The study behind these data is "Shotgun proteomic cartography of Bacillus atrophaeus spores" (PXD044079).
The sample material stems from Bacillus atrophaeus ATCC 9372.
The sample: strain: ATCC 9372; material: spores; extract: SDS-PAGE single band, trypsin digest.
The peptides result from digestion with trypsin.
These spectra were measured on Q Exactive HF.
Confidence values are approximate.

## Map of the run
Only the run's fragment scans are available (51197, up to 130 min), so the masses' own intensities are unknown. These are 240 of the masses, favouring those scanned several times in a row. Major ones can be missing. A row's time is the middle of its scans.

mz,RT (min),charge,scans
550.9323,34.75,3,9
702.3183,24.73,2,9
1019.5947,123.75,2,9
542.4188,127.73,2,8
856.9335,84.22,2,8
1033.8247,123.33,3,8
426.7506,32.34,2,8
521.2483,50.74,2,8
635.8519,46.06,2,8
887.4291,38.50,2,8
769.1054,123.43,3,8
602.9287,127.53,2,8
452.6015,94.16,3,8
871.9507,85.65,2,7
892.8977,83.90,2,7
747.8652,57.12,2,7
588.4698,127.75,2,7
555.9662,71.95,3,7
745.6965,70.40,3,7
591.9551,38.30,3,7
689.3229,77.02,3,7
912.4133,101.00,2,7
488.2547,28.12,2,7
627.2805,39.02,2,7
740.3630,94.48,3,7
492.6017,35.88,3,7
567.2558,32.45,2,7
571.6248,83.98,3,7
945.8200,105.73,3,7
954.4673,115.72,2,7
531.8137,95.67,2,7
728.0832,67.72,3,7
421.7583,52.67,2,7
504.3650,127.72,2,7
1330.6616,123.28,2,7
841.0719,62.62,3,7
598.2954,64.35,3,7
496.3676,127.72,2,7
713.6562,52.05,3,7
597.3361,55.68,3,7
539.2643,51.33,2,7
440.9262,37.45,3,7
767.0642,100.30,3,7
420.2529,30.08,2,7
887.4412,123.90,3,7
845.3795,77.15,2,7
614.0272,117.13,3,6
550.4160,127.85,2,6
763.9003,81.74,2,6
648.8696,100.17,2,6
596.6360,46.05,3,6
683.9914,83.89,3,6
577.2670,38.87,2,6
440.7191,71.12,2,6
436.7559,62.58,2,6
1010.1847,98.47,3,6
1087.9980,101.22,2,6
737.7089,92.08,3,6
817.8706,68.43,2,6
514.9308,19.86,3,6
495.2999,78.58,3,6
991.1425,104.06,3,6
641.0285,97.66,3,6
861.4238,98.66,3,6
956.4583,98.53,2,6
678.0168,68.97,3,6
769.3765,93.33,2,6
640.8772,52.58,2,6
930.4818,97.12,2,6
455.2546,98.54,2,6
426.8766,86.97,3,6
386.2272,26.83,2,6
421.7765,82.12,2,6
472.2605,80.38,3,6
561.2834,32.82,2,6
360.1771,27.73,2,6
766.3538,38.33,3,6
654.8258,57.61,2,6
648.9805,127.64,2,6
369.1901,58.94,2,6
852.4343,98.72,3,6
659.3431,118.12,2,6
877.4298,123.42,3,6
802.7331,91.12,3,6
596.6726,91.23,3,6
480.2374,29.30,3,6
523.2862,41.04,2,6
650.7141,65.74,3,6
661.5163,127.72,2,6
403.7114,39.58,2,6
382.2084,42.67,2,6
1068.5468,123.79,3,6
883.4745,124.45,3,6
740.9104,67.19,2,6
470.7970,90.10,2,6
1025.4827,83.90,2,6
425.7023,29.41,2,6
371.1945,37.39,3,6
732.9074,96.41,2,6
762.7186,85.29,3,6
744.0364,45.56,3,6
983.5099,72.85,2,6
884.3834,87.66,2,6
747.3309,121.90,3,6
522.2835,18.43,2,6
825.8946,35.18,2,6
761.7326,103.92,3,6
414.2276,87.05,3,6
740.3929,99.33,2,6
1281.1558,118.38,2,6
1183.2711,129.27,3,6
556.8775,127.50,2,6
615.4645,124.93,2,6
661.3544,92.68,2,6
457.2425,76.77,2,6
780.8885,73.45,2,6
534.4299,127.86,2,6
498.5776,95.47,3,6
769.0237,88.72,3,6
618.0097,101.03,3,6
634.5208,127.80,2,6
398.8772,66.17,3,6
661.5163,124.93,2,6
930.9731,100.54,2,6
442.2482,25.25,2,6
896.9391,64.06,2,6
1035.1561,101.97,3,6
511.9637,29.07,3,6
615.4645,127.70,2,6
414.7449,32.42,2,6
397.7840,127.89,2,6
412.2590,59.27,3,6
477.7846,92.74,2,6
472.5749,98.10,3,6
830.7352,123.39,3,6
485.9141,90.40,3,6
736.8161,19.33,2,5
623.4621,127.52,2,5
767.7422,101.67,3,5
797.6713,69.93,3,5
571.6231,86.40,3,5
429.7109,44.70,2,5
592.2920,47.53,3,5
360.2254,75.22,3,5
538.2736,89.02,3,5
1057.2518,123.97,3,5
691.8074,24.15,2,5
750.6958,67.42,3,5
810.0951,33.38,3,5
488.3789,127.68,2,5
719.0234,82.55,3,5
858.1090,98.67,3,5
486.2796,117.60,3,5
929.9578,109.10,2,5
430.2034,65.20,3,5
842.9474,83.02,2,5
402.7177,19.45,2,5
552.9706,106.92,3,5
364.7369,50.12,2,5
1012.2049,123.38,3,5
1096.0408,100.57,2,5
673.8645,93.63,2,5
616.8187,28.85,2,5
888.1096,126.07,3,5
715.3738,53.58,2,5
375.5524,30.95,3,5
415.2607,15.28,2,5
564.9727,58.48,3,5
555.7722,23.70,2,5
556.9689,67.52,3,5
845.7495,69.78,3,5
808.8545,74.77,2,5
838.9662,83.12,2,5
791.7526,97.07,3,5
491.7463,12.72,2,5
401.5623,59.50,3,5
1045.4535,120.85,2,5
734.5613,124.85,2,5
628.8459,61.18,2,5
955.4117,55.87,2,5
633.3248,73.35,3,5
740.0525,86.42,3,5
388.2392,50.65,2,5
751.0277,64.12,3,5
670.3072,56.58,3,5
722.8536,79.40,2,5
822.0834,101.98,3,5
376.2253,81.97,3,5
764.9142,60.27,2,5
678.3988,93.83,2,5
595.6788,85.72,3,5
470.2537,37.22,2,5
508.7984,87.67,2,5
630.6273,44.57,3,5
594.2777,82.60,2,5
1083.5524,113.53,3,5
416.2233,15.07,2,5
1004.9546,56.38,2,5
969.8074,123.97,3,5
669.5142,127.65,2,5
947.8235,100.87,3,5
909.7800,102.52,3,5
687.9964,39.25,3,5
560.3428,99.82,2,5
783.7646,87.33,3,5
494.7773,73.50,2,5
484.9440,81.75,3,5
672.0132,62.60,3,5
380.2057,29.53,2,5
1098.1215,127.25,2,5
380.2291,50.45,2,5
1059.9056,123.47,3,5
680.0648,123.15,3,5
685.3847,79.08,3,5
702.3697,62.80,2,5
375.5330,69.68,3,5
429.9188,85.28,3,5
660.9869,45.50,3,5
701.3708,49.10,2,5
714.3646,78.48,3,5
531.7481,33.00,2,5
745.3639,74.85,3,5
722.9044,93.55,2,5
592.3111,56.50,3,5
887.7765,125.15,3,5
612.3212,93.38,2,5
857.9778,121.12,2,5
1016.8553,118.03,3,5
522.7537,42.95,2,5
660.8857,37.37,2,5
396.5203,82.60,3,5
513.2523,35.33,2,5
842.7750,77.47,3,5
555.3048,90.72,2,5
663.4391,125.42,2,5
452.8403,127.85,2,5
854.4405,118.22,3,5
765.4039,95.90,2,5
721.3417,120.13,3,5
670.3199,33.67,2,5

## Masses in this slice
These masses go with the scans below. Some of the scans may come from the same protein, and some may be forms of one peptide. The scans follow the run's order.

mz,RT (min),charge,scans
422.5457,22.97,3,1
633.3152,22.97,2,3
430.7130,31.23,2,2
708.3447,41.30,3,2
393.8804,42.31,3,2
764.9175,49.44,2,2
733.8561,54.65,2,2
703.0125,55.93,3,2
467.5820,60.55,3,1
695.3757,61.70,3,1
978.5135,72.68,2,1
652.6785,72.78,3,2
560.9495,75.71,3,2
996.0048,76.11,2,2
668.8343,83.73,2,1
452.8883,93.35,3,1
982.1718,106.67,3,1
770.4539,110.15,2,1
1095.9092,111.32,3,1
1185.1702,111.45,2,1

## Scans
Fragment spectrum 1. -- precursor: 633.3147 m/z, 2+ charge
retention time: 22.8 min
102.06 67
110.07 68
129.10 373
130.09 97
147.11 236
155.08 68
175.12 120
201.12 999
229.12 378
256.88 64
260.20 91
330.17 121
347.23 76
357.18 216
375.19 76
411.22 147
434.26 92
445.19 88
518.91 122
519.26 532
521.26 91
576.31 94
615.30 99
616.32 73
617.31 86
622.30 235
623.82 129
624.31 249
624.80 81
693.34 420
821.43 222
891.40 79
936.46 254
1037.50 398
Interpreted peaks:
| m/z | ion |
|---|---|
| 201.12 | a2 |
| 519.26 | y10++ |
| 693.34 | y7 |
| 1037.50 | y10 |
| 229.12 | b2 |
| 129.10 | y1-H2O |
| 936.46 | y9 |
| 624.31 | precursor-H2O++ |
| 147.11 | y1 |
| 622.30 | y6 |
| 821.43 | y8 |
| 411.22 | y8++ |
| 330.17 | b3 |
| 130.09 | y1-NH3 |
| 521.26 | y5 |
| 445.19 | b4 |
| 624.80 | precursor-NH3++ |
| 102.06 | E immonium |
Ranking:
* DITDKATSTGEK (very high, 99%)
From: Iron hydroxamate-binding lipoprotein (BATR1942_19455, A0ABM5M3R6)

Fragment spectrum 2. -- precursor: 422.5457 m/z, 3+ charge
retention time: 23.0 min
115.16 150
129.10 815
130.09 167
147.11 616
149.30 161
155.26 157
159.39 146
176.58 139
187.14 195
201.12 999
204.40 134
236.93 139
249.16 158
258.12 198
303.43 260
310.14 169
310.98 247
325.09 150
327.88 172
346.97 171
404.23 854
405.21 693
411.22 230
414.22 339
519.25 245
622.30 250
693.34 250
The same neutral mass as scan 1, in a different charge state and at about the same time. Shared peaks include scan 1's y1, y6, y7, y8++ and y10++.
Interpreted peaks:
| m/z | ion |
|---|---|
| 201.12 | a2 |
| 129.10 | y1-H2O |
| 147.11 | y1 |
| 622.30 | y6 |
| 693.34 | y7 |
| 519.25 | y10++ |
| 411.22 | y8++ |
| 130.09 | y1-NH3 |
Ranking:
* DITDKATSTGEK (high, 90%)
From: Iron hydroxamate-binding lipoprotein (BATR1942_19455, A0ABM5M3R6)

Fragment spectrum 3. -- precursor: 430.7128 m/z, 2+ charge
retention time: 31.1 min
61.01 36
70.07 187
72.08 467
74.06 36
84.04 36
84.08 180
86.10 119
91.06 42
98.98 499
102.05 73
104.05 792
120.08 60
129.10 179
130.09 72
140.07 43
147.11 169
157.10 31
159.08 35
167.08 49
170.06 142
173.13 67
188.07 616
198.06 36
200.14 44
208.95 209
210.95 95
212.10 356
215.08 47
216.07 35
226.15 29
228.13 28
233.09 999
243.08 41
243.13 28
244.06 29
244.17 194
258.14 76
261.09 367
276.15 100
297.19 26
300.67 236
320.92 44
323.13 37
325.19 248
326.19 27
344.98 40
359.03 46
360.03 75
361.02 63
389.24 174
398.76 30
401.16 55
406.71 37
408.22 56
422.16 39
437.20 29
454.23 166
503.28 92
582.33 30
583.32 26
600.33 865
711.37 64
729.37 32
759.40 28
Interpreted peaks:
| m/z | ion |
|---|---|
| 233.09 | a2 |
| 600.33 | y5 |
| 104.05 | M immonium |
| 261.09 | b2 |
| 212.10 | int. PN |
| 325.19 | int. PNI |
| 300.67 | y5++ |
| 70.07 | P immonium |
| 84.08 | K-NH3 immonium |
| 129.10 | y1-H2O |
| 389.24 | y3 |
| 147.11 | y1 |
| 454.23 | int. EPNI |
| 86.10 | L/I immonium |
| 276.15 | y2 |
| 503.28 | y4 |
| 258.14 | y2-H2O |
| 102.05 | E immonium |
| 130.09 | y1-NH3 |
| 711.37 | y6-H2O |
| 200.14 | int. NI-CO |
| 243.08 | b2-H2O |
| 84.04 | E-H2O immonium |
| 729.37 | y6 |
| 582.33 | y5-H2O |
| 243.13 | int. IE |
| 228.13 | int. NI |
Ranking:
* MEPNIEK (very high, 99%)
From: Iron hydroxamate-binding lipoprotein (BATR1942_19455, A0ABM5M3R6)

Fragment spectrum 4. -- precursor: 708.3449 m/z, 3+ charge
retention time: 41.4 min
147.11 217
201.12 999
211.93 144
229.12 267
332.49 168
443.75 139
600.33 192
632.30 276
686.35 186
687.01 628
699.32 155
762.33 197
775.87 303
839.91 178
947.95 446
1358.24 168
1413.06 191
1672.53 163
Compared with scan 2, this peptide measures about 857.40 Da heavier. Shared peaks include that scan's y1. Moved by the same mass, divided by the ion's charge: that scan's y8++ to 839.91 (y15++ here), y10++ to 947.95 (y17++ here).
Interpreted peaks:
| m/z | ion |
|---|---|
| 201.12 | a2 |
| 687.01 | precursor-CH4SO+++ |
| 947.95 | y17++ |
| 775.87 | y14++ |
| 632.30 | y17+++ |
| 229.12 | b2 |
| 147.11 | y1 |
| 762.33 | b14++ |
| 600.33 | y5 |
| 839.91 | y15++ |
Ranking:
* DITDKATSTGEKM(+15.99)EPNIEK (high, 90%)
From: Iron hydroxamate-binding lipoprotein (BATR1942_19455, A0ABM5M3R6)

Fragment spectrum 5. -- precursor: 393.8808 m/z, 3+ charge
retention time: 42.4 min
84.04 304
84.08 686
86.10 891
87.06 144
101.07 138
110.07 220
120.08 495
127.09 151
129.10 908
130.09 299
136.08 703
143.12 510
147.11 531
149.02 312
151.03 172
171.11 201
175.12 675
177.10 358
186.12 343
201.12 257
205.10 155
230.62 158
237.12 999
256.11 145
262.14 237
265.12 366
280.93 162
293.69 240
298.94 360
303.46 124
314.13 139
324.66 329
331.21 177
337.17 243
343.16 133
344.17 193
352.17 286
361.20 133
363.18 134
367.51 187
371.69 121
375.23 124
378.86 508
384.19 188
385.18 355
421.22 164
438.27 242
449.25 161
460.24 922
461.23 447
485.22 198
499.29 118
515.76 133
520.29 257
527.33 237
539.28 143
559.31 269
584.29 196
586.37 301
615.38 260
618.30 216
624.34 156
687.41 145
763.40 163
Interpreted peaks:
| m/z | ion |
|---|---|
| 237.12 | a2 |
| 460.24 | y4 |
| 129.10 | y1-H2O |
| 136.08 | Y immonium |
| 84.08 | K-NH3 immonium |
| 147.11 | y1 |
| 265.12 | b2 |
| 84.04 | E-H2O immonium |
| 130.09 | y1-NH3 |
| 559.31 | y5 |
| 262.14 | y2 |
| 449.25 | y8-H2O++ |
| 230.62 | y4++ |
| 687.41 | y6 |
| 314.13 | int. PTD |
| 363.18 | y3 |
Ranking:
* TYEVKVPTDK (very high, 99%)
From: Iron hydroxamate-binding lipoprotein (BATR1942_19455, A0ABM5M3R6)

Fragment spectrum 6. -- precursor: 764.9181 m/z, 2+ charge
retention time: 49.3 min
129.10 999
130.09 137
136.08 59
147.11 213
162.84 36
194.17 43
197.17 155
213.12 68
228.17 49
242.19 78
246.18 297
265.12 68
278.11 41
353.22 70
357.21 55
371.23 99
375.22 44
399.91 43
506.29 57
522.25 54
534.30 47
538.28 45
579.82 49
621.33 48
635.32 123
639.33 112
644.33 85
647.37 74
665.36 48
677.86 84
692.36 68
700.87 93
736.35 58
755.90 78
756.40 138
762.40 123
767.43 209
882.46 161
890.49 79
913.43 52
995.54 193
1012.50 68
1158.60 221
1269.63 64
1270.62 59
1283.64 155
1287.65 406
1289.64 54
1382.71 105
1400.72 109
Interpreted peaks:
| m/z | ion |
|---|---|
| 129.10 | y1-H2O |
| 1287.65 | y10 |
| 246.18 | y2 |
| 1158.60 | y9 |
| 147.11 | y1 |
| 767.43 | y6 |
| 995.54 | y8 |
| 882.46 | y7 |
| 1283.64 | b10 |
| 756.40 | precursor-NH3++ |
| 130.09 | y1-NH3 |
| 762.40 | b6 |
| 635.32 | y10-H2O++ |
| 639.33 | y5 |
| 1400.72 | y11 |
| 1382.71 | b11 |
| 371.23 | b3 |
| 700.87 | y11++ |
| 644.33 | y10++ |
| 890.49 | b7 |
| 242.19 | b2 |
| 755.90 | precursor-H2O++ |
| 647.37 | b5 |
| 353.22 | b3-H2O |
| 265.12 | int. TY |
| 692.36 | y11-NH3++ |
| 1269.63 | y10-H2O |
| 136.08 | Y immonium |
| 1270.62 | y10-NH3 |
| 506.29 | a4 |
| 357.21 | y3-H2O |
| 522.25 | int. KTYE |
| 579.82 | y9++ |
| 228.17 | y2-H2O |
| 621.33 | y5-H2O |
| 534.30 | b4 |
| 538.28 | y4 |
| 375.22 | y3 |
Ranking:
* KIEYLDKTYEVK (very high, 99%)
From: Iron hydroxamate-binding lipoprotein (BATR1942_19455, A0ABM5M3R6)

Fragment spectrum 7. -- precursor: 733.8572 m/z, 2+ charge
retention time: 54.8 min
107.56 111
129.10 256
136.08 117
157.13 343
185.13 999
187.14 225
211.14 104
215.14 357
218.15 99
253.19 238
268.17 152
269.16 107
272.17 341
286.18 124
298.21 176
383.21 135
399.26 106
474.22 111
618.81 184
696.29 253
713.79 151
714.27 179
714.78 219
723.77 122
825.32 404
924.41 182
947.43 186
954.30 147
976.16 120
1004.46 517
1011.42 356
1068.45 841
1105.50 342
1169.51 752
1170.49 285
Interpreted peaks:
| m/z | ion |
|---|---|
| 185.13 | b2 |
| 1068.45 | y10 |
| 1169.51 | y11 |
| 825.32 | y7 |
| 215.14 | int. IT |
| 1011.42 | y9 |
| 157.13 | a2 |
| 1105.50 | y11-CH4SO |
| 129.10 | y1-H2O |
| 696.29 | y6 |
| 187.14 | int. IT-CO |
| 947.43 | y9-CH4SO |
| 924.41 | y8 |
| 298.21 | b3 |
| 399.26 | b4 |
| 218.15 | y2 |
Ranking:
* IAITGSVESM(+15.99)EDAK (very high, 99%)
From: Iron hydroxamate-binding lipoprotein (BATR1942_19455, A0ABM5M3R6)

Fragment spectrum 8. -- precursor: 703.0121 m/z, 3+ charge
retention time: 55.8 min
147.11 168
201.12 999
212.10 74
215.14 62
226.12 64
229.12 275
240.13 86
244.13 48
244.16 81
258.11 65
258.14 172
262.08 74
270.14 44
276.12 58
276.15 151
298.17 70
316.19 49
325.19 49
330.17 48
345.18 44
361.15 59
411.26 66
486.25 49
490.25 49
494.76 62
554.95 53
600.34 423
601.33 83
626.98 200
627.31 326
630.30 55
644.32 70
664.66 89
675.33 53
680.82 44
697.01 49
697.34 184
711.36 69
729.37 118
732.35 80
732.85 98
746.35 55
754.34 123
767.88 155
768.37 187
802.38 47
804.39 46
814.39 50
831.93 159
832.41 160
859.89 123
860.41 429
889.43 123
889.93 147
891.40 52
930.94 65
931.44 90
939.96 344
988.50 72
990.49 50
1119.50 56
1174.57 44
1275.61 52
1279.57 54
Compared with scan 4, the neutral mass is about 16.00 Da lighter. The peaks in common include scan 4's b2, y1 and y5. Moved by the same mass, divided by the ion's charge: that scan's b14++ to 754.34, y14++ to 767.88, y15++ to 831.93, y17++ to 939.96.
Interpreted peaks:
| m/z | ion |
|---|---|
| 201.12 | a2 |
| 860.41 | y7 |
| 600.34 | y5 |
| 939.96 | y17++ |
| 627.31 | b6-NH3 |
| 229.12 | b2 |
| 697.34 | precursor-NH3+++ |
| 258.14 | y2-H2O |
| 147.11 | y1 |
| 832.41 | b8 |
| 831.93 | y15++ |
| 767.88 | y14++ |
| 276.15 | y2 |
| 889.93 | y16++ isotope |
| 859.89 | b16++ |
| 754.34 | b14++ |
| 889.43 | y16++ |
| 729.37 | y6 |
| 732.85 | y13++ isotope |
| 931.44 | y17-NH3++ |
| 664.66 | y18+++ |
| 732.35 | y13++ |
| 212.10 | int. PN |
| 988.50 | y8 |
| 644.32 | b6 |
| 711.36 | y6-H2O |
| 930.94 | y17-H2O++ |
| 494.76 | y8++ |
| 215.14 | int. IT |
| 1119.50 | b11 |
| 1275.61 | y11 |
| 814.39 | b8-H2O |
| 990.49 | b10 |
| 486.25 | y8-NH3++ |
| 325.19 | int. PNI |
| 697.01 | precursor-H2O+++ |
| 330.17 | b3 |
| 244.13 | int. DK |
| 345.18 | int. TDK |
| 1174.57 | y10 |
| 680.82 | b13-H2O++ |
Ranking:
* DITDKATSTGEKMEPNIEK (very high, 99%)
From: Iron hydroxamate-binding lipoprotein (BATR1942_19455, A0ABM5M3R6)

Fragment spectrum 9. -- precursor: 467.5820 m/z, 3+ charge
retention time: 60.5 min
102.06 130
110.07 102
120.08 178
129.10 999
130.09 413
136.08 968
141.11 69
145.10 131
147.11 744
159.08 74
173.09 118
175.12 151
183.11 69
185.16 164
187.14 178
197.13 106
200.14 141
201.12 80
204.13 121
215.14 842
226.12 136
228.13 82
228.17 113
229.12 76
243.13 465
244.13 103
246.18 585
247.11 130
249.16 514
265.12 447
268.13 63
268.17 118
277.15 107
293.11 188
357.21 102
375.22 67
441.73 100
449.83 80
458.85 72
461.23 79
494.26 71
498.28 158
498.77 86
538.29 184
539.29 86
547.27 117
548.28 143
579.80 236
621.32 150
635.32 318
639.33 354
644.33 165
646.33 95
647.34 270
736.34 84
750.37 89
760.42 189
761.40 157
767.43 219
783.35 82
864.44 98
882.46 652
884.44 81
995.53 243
Against scan 6, this peptide measures about 128.10 Da lighter. The peaks in common include scan 6's y3, y4, y5, y6, y7, y8, y9++ and y10++. Moved by the same mass: scan 6's b3 to 243.13 (b2 here).
Interpreted peaks:
| m/z | ion |
|---|---|
| 129.10 | y1-H2O |
| 136.08 | Y immonium |
| 215.14 | a2 |
| 147.11 | y1 |
| 882.46 | y7 |
| 246.18 | y2 |
| 249.16 | int. YL-CO |
| 243.13 | b2 |
| 265.12 | int. TY |
| 130.09 | y1-NH3 |
| 639.33 | y5 |
| 635.32 | y10-H2O++ |
| 995.53 | y8 |
| 579.80 | y9++ |
| 767.43 | y6 |
| 293.11 | int. EY |
| 538.29 | y4 |
| 644.33 | y10++ |
| 498.28 | y8++ |
| 621.32 | y5-H2O |
| 102.06 | E immonium |
| 247.11 | int. TY-H2O |
| 228.17 | y2-H2O |
| 277.15 | int. YL |
| 357.21 | y3-H2O |
| 441.73 | y7++ |
| 864.44 | y7-H2O |
| 201.12 | int. LD-CO |
| 229.12 | int. LD |
| 375.22 | y3 |
Ranking:
* IEYLDKTYEVK (very high, 99%)
From: Iron hydroxamate-binding lipoprotein (BATR1942_19455, A0ABM5M3R6)

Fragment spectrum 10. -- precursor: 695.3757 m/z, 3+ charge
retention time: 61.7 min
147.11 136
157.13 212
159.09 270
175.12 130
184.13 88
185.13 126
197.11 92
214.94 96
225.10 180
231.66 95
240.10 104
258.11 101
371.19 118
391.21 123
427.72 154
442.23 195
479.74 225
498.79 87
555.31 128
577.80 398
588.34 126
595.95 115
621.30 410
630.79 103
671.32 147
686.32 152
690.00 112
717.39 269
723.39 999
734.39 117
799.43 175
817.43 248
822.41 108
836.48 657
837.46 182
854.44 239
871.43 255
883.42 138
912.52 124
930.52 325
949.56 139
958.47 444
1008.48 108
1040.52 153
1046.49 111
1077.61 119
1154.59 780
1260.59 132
Interpreted peaks:
| m/z | ion |
|---|---|
| 1154.59 | y10 |
| 958.47 | y8 |
| 621.30 | y5 |
| 577.80 | y10++ |
| 930.52 | b9 |
| 159.09 | W immonium |
| 871.43 | y7 |
| 817.43 | b8 |
| 479.74 | y8++ |
| 225.10 | int. SH |
| 799.43 | b8-H2O |
| 1040.52 | y9-NH3 |
| 147.11 | y1 |
| 555.31 | b11-NH3++ |
| 912.52 | b9-H2O |
| 734.39 | y6 |
Ranking:
* KLSNTATTIPVSHISSNWK (high, 90%)
From: Iron hydroxamate-binding lipoprotein (BATR1942_19455, A0ABM5M3R6)
Looks chimeric with: AIEQILPSNHIR, charge 2, m/z 695.89; its peaks: y1 175.12, b2 185.13, b4 442.23, y6 723.39, y7 836.48, y8 949.56, y9 1077.61

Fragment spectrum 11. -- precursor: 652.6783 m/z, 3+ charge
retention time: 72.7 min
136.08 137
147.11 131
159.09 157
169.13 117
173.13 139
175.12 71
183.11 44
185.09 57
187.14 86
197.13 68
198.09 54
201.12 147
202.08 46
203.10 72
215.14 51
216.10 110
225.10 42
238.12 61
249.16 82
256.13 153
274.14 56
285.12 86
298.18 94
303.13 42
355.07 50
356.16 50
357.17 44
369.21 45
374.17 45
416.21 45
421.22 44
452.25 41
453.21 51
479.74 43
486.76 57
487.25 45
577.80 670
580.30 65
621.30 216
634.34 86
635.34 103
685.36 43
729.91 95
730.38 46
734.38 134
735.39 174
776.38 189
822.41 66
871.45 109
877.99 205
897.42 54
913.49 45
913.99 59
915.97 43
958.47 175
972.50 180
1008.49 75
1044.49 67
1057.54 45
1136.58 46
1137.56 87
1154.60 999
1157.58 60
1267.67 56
Against scan 10, this peptide measures about 128.09 Da lighter. Recurring here: that scan's y1, y5, y6, y7, y8, y8++, y10 and y10++.
Interpreted peaks:
| m/z | ion |
|---|---|
| 1154.60 | y10 |
| 577.80 | y10++ |
| 621.30 | y5 |
| 958.47 | y8 |
| 735.39 | y13++ |
| 159.09 | W immonium |
| 256.13 | int. TAT-H2O |
| 201.12 | b2 |
| 173.13 | a2 |
| 734.38 | y6 |
| 147.11 | y1 |
| 169.13 | int. PV-CO |
| 216.10 | int. NT |
| 871.45 | y7 |
| 1137.56 | y10-NH3 |
| 285.12 | int. SNT-H2O |
| 634.34 | y11++ |
| 187.14 | int. TI-CO |
| 203.10 | int. TT |
| 197.13 | int. PV |
| 185.09 | int. TT-H2O |
| 1267.67 | y11 |
| 274.14 | int. TAT |
| 198.09 | int. NT-H2O |
| 215.14 | int. TI |
| 202.08 | int. SN |
| 1136.58 | y10-H2O |
| 374.17 | int. SNTA |
| 1057.54 | y9 |
| 487.25 | b5 |
| 416.21 | b4 |
| 183.11 | b2-H2O |
| 479.74 | y8++ |
| 225.10 | int. SH |
| 303.13 | int. SNT |
Ranking:
* LSNTATTIPVSHISSNWK (very high, 99%)
From: Iron hydroxamate-binding lipoprotein (BATR1942_19455, A0ABM5M3R6)

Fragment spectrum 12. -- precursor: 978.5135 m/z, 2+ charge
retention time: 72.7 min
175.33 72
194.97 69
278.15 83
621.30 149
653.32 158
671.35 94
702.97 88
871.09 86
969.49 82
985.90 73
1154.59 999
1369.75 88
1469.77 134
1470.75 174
Interpreted peaks:
| m/z | ion |
|---|---|
| 1154.59 | y10 |
| 621.30 | y5 |
| 1469.77 | y13 |
| 671.35 | b7-H2O |
| 969.49 | precursor-H2O++ |
Ranking:
* LSNTATTIPVSHISSNWK (low, 60%)
From: Iron hydroxamate-binding lipoprotein (BATR1942_19455, A0ABM5M3R6), if the peptide is right

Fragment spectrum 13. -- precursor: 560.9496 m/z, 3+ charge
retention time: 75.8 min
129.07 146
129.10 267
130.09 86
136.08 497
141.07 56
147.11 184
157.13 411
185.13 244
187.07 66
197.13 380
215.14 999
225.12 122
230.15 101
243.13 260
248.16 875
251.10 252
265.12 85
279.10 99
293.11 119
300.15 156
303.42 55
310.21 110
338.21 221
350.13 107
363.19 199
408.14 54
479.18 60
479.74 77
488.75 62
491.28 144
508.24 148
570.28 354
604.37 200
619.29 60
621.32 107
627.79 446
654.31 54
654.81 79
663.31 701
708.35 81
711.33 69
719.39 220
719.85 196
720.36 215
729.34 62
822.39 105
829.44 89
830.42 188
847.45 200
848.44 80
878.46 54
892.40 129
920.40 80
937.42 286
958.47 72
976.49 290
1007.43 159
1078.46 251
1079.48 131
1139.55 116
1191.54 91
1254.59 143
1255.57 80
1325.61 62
Interpreted peaks:
| m/z | ion |
|---|---|
| 215.14 | a2 |
| 248.16 | y2 |
| 663.31 | y11++ |
| 136.08 | Y immonium |
| 627.79 | y10++ |
| 157.13 | int. IA-CO |
| 570.28 | y9++ |
| 976.49 | y8 |
| 129.10 | y1-H2O |
| 243.13 | b2 |
| 251.10 | int. DY-CO |
| 185.13 | int. IA |
| 338.21 | b3-H2O |
| 719.39 | y6 |
| 720.36 | y12++ isotope |
| 604.37 | y5 |
| 847.45 | y7 |
| 363.19 | y3 |
| 719.85 | y12++ |
| 830.42 | y7-NH3 |
| 147.11 | y1 |
| 300.15 | int. IAD |
| 491.28 | y4 |
| 1254.59 | y10 |
| 225.12 | b2-H2O |
| 293.11 | int. YE |
| 1139.55 | y9 |
| 350.13 | int. ADY |
| 230.15 | y2-H2O |
| 279.10 | int. DY |
| 829.44 | y7-H2O |
| 130.09 | y1-NH3 |
| 265.12 | int. YE-CO |
| 654.81 | y11-NH3++ |
| 479.74 | y8-H2O++ |
| 958.47 | y8-H2O |
| 187.07 | int. AD |
| 488.75 | y8++ |
| 1325.61 | y11 |
| 619.29 | y10-NH3++ |
| 479.18 | int. ADYE |
| 408.14 | int. DYE |
| 654.31 | y11-H2O++ |
Ranking:
* EIIADYEQDLKDTK (very high, 99%)
From: Iron hydroxamate-binding lipoprotein (BATR1942_19455, A0ABM5M3R6)

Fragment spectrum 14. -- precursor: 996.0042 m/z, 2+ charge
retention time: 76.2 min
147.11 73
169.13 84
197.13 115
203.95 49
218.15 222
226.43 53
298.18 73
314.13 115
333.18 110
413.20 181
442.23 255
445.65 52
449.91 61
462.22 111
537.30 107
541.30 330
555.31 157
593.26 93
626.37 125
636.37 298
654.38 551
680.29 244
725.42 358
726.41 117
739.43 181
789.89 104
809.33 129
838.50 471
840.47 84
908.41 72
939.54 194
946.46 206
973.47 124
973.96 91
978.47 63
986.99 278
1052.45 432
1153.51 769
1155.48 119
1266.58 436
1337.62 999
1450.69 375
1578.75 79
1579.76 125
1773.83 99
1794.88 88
Interpreted peaks:
| m/z | ion |
|---|---|
| 1337.62 | y13 |
| 1153.51 | y11 |
| 654.38 | b6 |
| 838.50 | b8 |
| 1266.58 | y12 |
| 1052.45 | y10 |
| 1450.69 | y14 |
| 725.42 | b7 |
| 541.30 | b5 |
| 636.37 | b6-H2O |
| 986.99 | precursor-H2O++ |
| 442.23 | int. PTDK |
| 680.29 | y6 |
| 218.15 | y2 |
| 946.46 | y18++ |
| 939.54 | b9 |
| 413.20 | b4 |
| 555.31 | int. PTDKI |
| 809.33 | y7 |
| 197.13 | b2 |
| 314.13 | int. PTD |
| 462.22 | y4 |
| 333.18 | y3 |
| 789.89 | y15++ |
| 1773.83 | b17 |
| 593.26 | y5 |
| 1794.88 | y17 |
| 169.13 | a2 |
| 298.18 | b3 |
| 147.11 | y1 |
| 908.41 | y8 |
Ranking:
* VPTDKIAITGSVESMEDAK (very high, 99%)
From: Iron hydroxamate-binding lipoprotein (BATR1942_19455, A0ABM5M3R6)

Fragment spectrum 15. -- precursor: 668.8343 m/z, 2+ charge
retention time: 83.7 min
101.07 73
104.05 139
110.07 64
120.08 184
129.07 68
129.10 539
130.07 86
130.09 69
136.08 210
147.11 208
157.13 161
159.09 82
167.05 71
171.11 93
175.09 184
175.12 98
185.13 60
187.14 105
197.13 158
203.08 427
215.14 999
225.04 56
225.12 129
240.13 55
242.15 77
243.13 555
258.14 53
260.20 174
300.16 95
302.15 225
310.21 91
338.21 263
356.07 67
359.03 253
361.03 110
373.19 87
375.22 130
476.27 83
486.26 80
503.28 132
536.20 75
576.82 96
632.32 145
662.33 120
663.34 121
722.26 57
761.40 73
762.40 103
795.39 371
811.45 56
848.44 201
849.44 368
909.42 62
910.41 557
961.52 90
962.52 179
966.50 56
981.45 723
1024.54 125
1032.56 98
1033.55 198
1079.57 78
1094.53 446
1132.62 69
Compared with scan 13, the neutral mass is about 344.17 Da lighter. Recurring here: that scan's b2 and y1. Shifted by that mass: scan 13's y5 to 260.20 (y2 here), y6 to 375.22 (y3 here), y7 to 503.28 (y4 here), y8 to 632.32 (y5 here), y9 to 795.39 (y6 here).
Interpreted peaks:
| m/z | ion |
|---|---|
| 215.14 | a2 |
| 981.45 | y8 |
| 910.41 | y7 |
| 243.13 | b2 |
| 129.10 | y1-H2O |
| 1094.53 | y9 |
| 795.39 | y6 |
| 338.21 | b3-H2O |
| 136.08 | Y immonium |
| 147.11 | y1 |
| 260.20 | y2 |
| 157.13 | int. IA-CO |
| 632.32 | y5 |
| 503.28 | y4 |
| 375.22 | y3 |
| 225.12 | b2-H2O |
| 300.16 | int. IAD |
| 536.20 | int. DYEQ |
| 101.07 | Q immonium |
| 130.09 | y1-NH3 |
| 185.13 | int. IA |
Ranking:
* EIIADYEQDLK (very high, 99%)
From: Iron hydroxamate-binding lipoprotein (BATR1942_19455, A0ABM5M3R6)
Looks chimeric with: MAVALSVADTVEK, charge 2, m/z 667.36; its peaks: b2 203.08, b3 302.15, b4 373.19, y4 476.27, y6 662.33, y8 848.44, y9 961.52, y10 1032.56

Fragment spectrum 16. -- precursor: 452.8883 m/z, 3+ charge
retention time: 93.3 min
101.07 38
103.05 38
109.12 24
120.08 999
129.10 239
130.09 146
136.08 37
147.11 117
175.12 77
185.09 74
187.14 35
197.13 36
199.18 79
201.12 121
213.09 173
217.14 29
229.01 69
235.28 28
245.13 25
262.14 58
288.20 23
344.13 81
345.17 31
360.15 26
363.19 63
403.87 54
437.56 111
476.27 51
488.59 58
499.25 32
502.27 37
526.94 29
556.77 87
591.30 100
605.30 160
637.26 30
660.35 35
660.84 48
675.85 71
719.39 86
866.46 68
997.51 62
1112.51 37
Interpreted peaks:
| m/z | ion |
|---|---|
| 120.08 | F immonium |
| 129.10 | y1-H2O |
| 213.09 | int. PD |
| 605.30 | y10++ |
| 130.09 | y1-NH3 |
| 147.11 | y1 |
| 591.30 | y5 |
| 556.77 | y9++ |
| 719.39 | y6 |
| 344.13 | int. PDM |
| 185.09 | int. PD-CO |
| 866.46 | y7 |
| 363.19 | y3 |
| 997.51 | y8 |
| 262.14 | y2 |
| 403.87 | y10+++ |
| 476.27 | y4 |
| 1112.51 | y9 |
| 499.25 | y8++ |
| 217.14 | a2 |
| 360.15 | b3 |
| 245.13 | b2 |
Ranking:
* FPDMFKDITDK (very high, 99%)
From: Iron hydroxamate-binding lipoprotein (BATR1942_19455, A0ABM5M3R6)

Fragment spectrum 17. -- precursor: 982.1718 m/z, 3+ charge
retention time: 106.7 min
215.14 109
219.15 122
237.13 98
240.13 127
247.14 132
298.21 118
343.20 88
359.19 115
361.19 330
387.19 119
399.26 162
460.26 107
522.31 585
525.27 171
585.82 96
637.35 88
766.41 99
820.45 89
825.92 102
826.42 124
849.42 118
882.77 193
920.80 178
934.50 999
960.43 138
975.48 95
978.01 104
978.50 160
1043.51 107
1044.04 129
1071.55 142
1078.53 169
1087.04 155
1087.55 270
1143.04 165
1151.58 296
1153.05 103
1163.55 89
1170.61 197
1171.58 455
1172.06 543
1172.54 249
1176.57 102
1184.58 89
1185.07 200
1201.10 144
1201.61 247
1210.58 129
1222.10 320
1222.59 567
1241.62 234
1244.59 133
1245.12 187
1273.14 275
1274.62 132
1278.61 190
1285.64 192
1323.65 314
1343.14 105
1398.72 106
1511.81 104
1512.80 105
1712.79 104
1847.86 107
Interpreted peaks:
| m/z | ion |
|---|---|
| 934.50 | y10 |
| 1323.65 | y26++ |
| 1151.58 | y22++ |
| 1273.14 | y25++ |
| 1201.61 | b24-NH3++ |
| 1170.61 | y12 |
| 882.77 | y26+++ |
| 1285.64 | y13 |
| 1245.12 | b25-NH3++ |
| 525.27 | y5 |
| 1078.53 | y21-NH3++ |
| 1143.04 | y22-NH3++ |
| 399.26 | b4 |
| 1087.04 | y21++ |
| 1201.10 | y23++ |
| 1071.55 | y11 |
| 298.21 | b3 |
| 359.19 | int. ITGS |
| 1398.72 | y14 |
| 1512.80 | y15 isotope |
| 978.01 | y19++ |
| 1511.81 | y15 |
| 766.41 | y8 |
| 585.82 | y12++ |
| 820.45 | y16++ |
| 343.20 | int. AITG |
Ranking:
* IAITGSVESMEDAKLLDVHPAGAISFSGK at M+1 (high, 90%)
From: Iron hydroxamate-binding lipoprotein (BATR1942_19455, A0ABM5M3R6)

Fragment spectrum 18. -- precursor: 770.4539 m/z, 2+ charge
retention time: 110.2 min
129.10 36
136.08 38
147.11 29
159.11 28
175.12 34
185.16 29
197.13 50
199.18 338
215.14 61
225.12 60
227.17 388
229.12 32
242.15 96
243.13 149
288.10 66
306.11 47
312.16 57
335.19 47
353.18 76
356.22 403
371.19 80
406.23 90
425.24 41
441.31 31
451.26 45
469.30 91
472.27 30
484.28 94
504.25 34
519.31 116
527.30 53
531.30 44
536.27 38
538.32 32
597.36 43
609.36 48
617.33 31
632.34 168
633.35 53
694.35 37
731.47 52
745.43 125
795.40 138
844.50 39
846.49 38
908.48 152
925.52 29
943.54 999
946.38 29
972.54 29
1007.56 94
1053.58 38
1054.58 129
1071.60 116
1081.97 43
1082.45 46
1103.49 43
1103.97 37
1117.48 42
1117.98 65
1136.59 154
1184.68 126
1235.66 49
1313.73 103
Interpreted peaks:
| m/z | ion |
|---|---|
| 943.54 | y9 |
| 356.22 | b3 |
| 227.17 | b2 |
| 199.18 | a2 |
| 243.13 | int. LE |
| 1054.58 | y10-NH3 |
| 1184.68 | y11 |
| 1071.60 | y10 |
| 519.31 | y5 |
| 1313.73 | y12 |
| 242.15 | int. LQ |
| 484.28 | int. LELQ |
| 469.30 | b4 |
| 406.23 | y4 |
| 371.19 | int. ELQ |
| 353.18 | int. ELQ-H2O |
| 215.14 | int. LE-CO |
| 225.12 | int. LE-H2O |
| 312.16 | int. PDV |
| 527.30 | y10-H2O++ |
| 731.47 | y7 |
| 609.36 | int. PDVILA |
| 335.19 | y3 |
| 597.36 | b5 |
| 425.24 | int. PDVI |
| 846.49 | y8 |
| 1053.58 | y10-H2O |
| 129.10 | y1-H2O |
| 538.32 | int. PDVIL |
| 441.31 | a4 |
| 472.27 | y9++ |
| 147.11 | y1 |
Ranking:
* ILELQPDVILASTK (very high, 99%)
From: Iron hydroxamate-binding lipoprotein (BATR1942_19455, A0ABM5M3R6)

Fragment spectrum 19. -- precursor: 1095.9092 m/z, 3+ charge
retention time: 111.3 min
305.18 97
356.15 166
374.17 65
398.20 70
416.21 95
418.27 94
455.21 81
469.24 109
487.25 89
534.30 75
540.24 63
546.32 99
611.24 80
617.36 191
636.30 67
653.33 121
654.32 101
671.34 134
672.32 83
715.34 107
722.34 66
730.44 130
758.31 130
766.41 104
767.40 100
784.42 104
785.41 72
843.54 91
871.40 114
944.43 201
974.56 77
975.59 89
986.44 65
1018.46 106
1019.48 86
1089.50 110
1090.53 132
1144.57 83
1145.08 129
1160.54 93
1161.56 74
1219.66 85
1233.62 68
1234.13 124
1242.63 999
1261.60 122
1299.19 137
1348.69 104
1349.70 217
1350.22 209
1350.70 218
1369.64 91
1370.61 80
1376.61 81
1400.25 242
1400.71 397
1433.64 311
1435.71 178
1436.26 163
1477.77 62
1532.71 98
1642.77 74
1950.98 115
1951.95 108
Relative to scan 11, this peptide measures about 1329.69 Da heavier. Shared peaks include scan 11's b4 and b5. Moved by the same mass, divided by the ion's charge: that scan's y5 to 1950.98 (y17 here), y8++ to 1144.57 (y20++ here), y10++ to 1242.63 (y22++ here), y11++ to 1299.19 (y23++ here), y13++ to 1400.25 (y25++ here).
Interpreted peaks:
| m/z | ion |
|---|---|
| 1242.63 | y22++ |
| 1400.25 | y25++ |
| 1349.70 | y24++ |
| 617.36 | y6 |
| 1299.19 | y23++ |
| 671.34 | b7-H2O |
| 730.44 | y7 |
| 1145.08 | y20++ isotope |
| 1234.13 | y22-NH3++ |
| 1950.98 | y17 |
| 469.24 | b5-H2O |
| 784.42 | b8-H2O |
| 1348.69 | y12 |
| 546.32 | y5 |
| 305.18 | y3 |
| 416.21 | b4 |
| 418.27 | y4 |
| 843.54 | y8 |
| 487.25 | b5 |
| 1219.66 | y11 |
| 672.32 | b7-NH3 |
| 1144.57 | y20++ |
| 974.56 | y9 |
| 534.30 | int. PVSHI |
| 785.41 | b8-NH3 |
| 398.20 | b4-H2O |
| 1233.62 | y22-H2O++ |
| 374.17 | int. SNTA |
| 1477.77 | y27-NH3++ |
Ranking:
* LSNTATTIPVSHISSNWKENMMLLAQLTGK (very high, 99%)
From: Iron hydroxamate-binding lipoprotein (BATR1942_19455, A0ABM5M3R6)

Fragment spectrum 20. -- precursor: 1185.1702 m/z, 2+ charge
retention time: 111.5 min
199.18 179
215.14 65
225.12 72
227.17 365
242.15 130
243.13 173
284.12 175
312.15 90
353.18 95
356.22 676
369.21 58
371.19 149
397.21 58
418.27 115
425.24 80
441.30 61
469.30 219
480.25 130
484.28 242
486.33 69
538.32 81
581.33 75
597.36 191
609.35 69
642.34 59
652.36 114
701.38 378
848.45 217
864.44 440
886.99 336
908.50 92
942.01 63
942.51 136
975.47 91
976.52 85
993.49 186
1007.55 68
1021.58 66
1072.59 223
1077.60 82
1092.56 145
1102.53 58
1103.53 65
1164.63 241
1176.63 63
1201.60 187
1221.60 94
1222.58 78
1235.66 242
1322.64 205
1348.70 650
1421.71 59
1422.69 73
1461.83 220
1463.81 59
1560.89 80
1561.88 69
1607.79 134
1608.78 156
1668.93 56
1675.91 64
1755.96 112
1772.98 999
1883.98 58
Compared with scan 18, this peptide measures about 829.43 Da heavier. Recurring here: scan 18's b2, b3, b4 and b5. Shifted by that mass: scan 18's y3 to 1164.63 (y10 here), y4 to 1235.66 (y11 here), y7 to 1560.89 (y14 here), y8 to 1675.91 (y15 here), y9 to 1772.98 (y16 here).
Interpreted peaks:
| m/z | ion |
|---|---|
| 1772.98 | y16 |
| 356.22 | b3 |
| 701.38 | y6 |
| 227.17 | b2 |
| 886.99 | y16++ |
| 1235.66 | y11 |
| 484.28 | int. LELQ |
| 1164.63 | y10 |
| 1461.83 | y13 |
| 469.30 | b4 |
| 848.45 | y7 |
| 597.36 | b5 |
| 199.18 | a2 |
| 243.13 | int. LE |
| 371.19 | int. ELQ |
| 942.51 | y17-NH3++ |
| 242.15 | int. LQ |
| 1755.96 | y16-NH3 |
| 353.18 | int. ELQ-H2O |
| 908.50 | b8 |
| 312.15 | int. PDV |
| 1077.60 | y9 |
| 538.32 | int. PDVIL |
| 425.24 | int. PDVI |
| 1560.89 | y14 |
| 225.12 | int. LE-H2O |
| 1007.55 | y18++ |
| 1021.58 | b9 |
| 215.14 | int. TI |
| 1675.91 | y15 |
| 942.01 | y17-H2O++ |
| 441.30 | a4 |
| 1883.98 | y17-NH3 |
Ranking:
* ILELQPDVILASTKFPENTIK (very high, 99%)
From: Iron hydroxamate-binding lipoprotein (BATR1942_19455, A0ABM5M3R6)

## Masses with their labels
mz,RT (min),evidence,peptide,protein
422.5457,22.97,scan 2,DITDKATSTGEK,Iron hydroxamate-binding lipoprotein (A0ABM5M3R6)
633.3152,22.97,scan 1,DITDKATSTGEK,Iron hydroxamate-binding lipoprotein (A0ABM5M3R6)
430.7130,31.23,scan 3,MEPNIEK,Iron hydroxamate-binding lipoprotein (A0ABM5M3R6)
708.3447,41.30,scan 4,DITDKATSTGEKM(+15.99)EPNIEK,Iron hydroxamate-binding lipoprotein (A0ABM5M3R6)
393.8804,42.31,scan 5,TYEVKVPTDK,Iron hydroxamate-binding lipoprotein (A0ABM5M3R6)
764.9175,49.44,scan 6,KIEYLDKTYEVK,Iron hydroxamate-binding lipoprotein (A0ABM5M3R6)
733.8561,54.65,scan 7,IAITGSVESM(+15.99)EDAK,Iron hydroxamate-binding lipoprotein (A0ABM5M3R6)
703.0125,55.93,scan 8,DITDKATSTGEKMEPNIEK,Iron hydroxamate-binding lipoprotein (A0ABM5M3R6)
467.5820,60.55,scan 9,IEYLDKTYEVK,Iron hydroxamate-binding lipoprotein (A0ABM5M3R6)
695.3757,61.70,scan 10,KLSNTATTIPVSHISSNWK,Iron hydroxamate-binding lipoprotein (A0ABM5M3R6)
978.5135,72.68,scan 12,LSNTATTIPVSHISSNWK (uncertain),"Iron hydroxamate-binding lipoprotein (A0ABM5M3R6), if the peptide is right"
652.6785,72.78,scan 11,LSNTATTIPVSHISSNWK,Iron hydroxamate-binding lipoprotein (A0ABM5M3R6)
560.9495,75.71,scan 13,EIIADYEQDLKDTK,Iron hydroxamate-binding lipoprotein (A0ABM5M3R6)
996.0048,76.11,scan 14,VPTDKIAITGSVESMEDAK,Iron hydroxamate-binding lipoprotein (A0ABM5M3R6)
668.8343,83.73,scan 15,EIIADYEQDLK,Iron hydroxamate-binding lipoprotein (A0ABM5M3R6)
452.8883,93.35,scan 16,FPDMFKDITDK,Iron hydroxamate-binding lipoprotein (A0ABM5M3R6)
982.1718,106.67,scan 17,IAITGSVESMEDAKLLDVHPAGAISFSGK at M+1,Iron hydroxamate-binding lipoprotein (A0ABM5M3R6)
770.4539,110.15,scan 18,ILELQPDVILASTK,Iron hydroxamate-binding lipoprotein (A0ABM5M3R6)
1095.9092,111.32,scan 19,LSNTATTIPVSHISSNWKENMMLLAQLTGK,Iron hydroxamate-binding lipoprotein (A0ABM5M3R6)
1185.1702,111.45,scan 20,ILELQPDVILASTKFPENTIK,Iron hydroxamate-binding lipoprotein (A0ABM5M3R6)

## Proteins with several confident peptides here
- Scans 1, 2, 3, 4, 5, 6, 7, 8, 9, 10, 11, 13, 14, 15, 16, 17, 18, 19 and 20: 17 peptides of Iron hydroxamate-binding lipoprotein (BATR1942_19455, A0ABM5M3R6). These scans cover residues 40-162 and 168-181 of its 317 residues. Scan 12 may belong here too.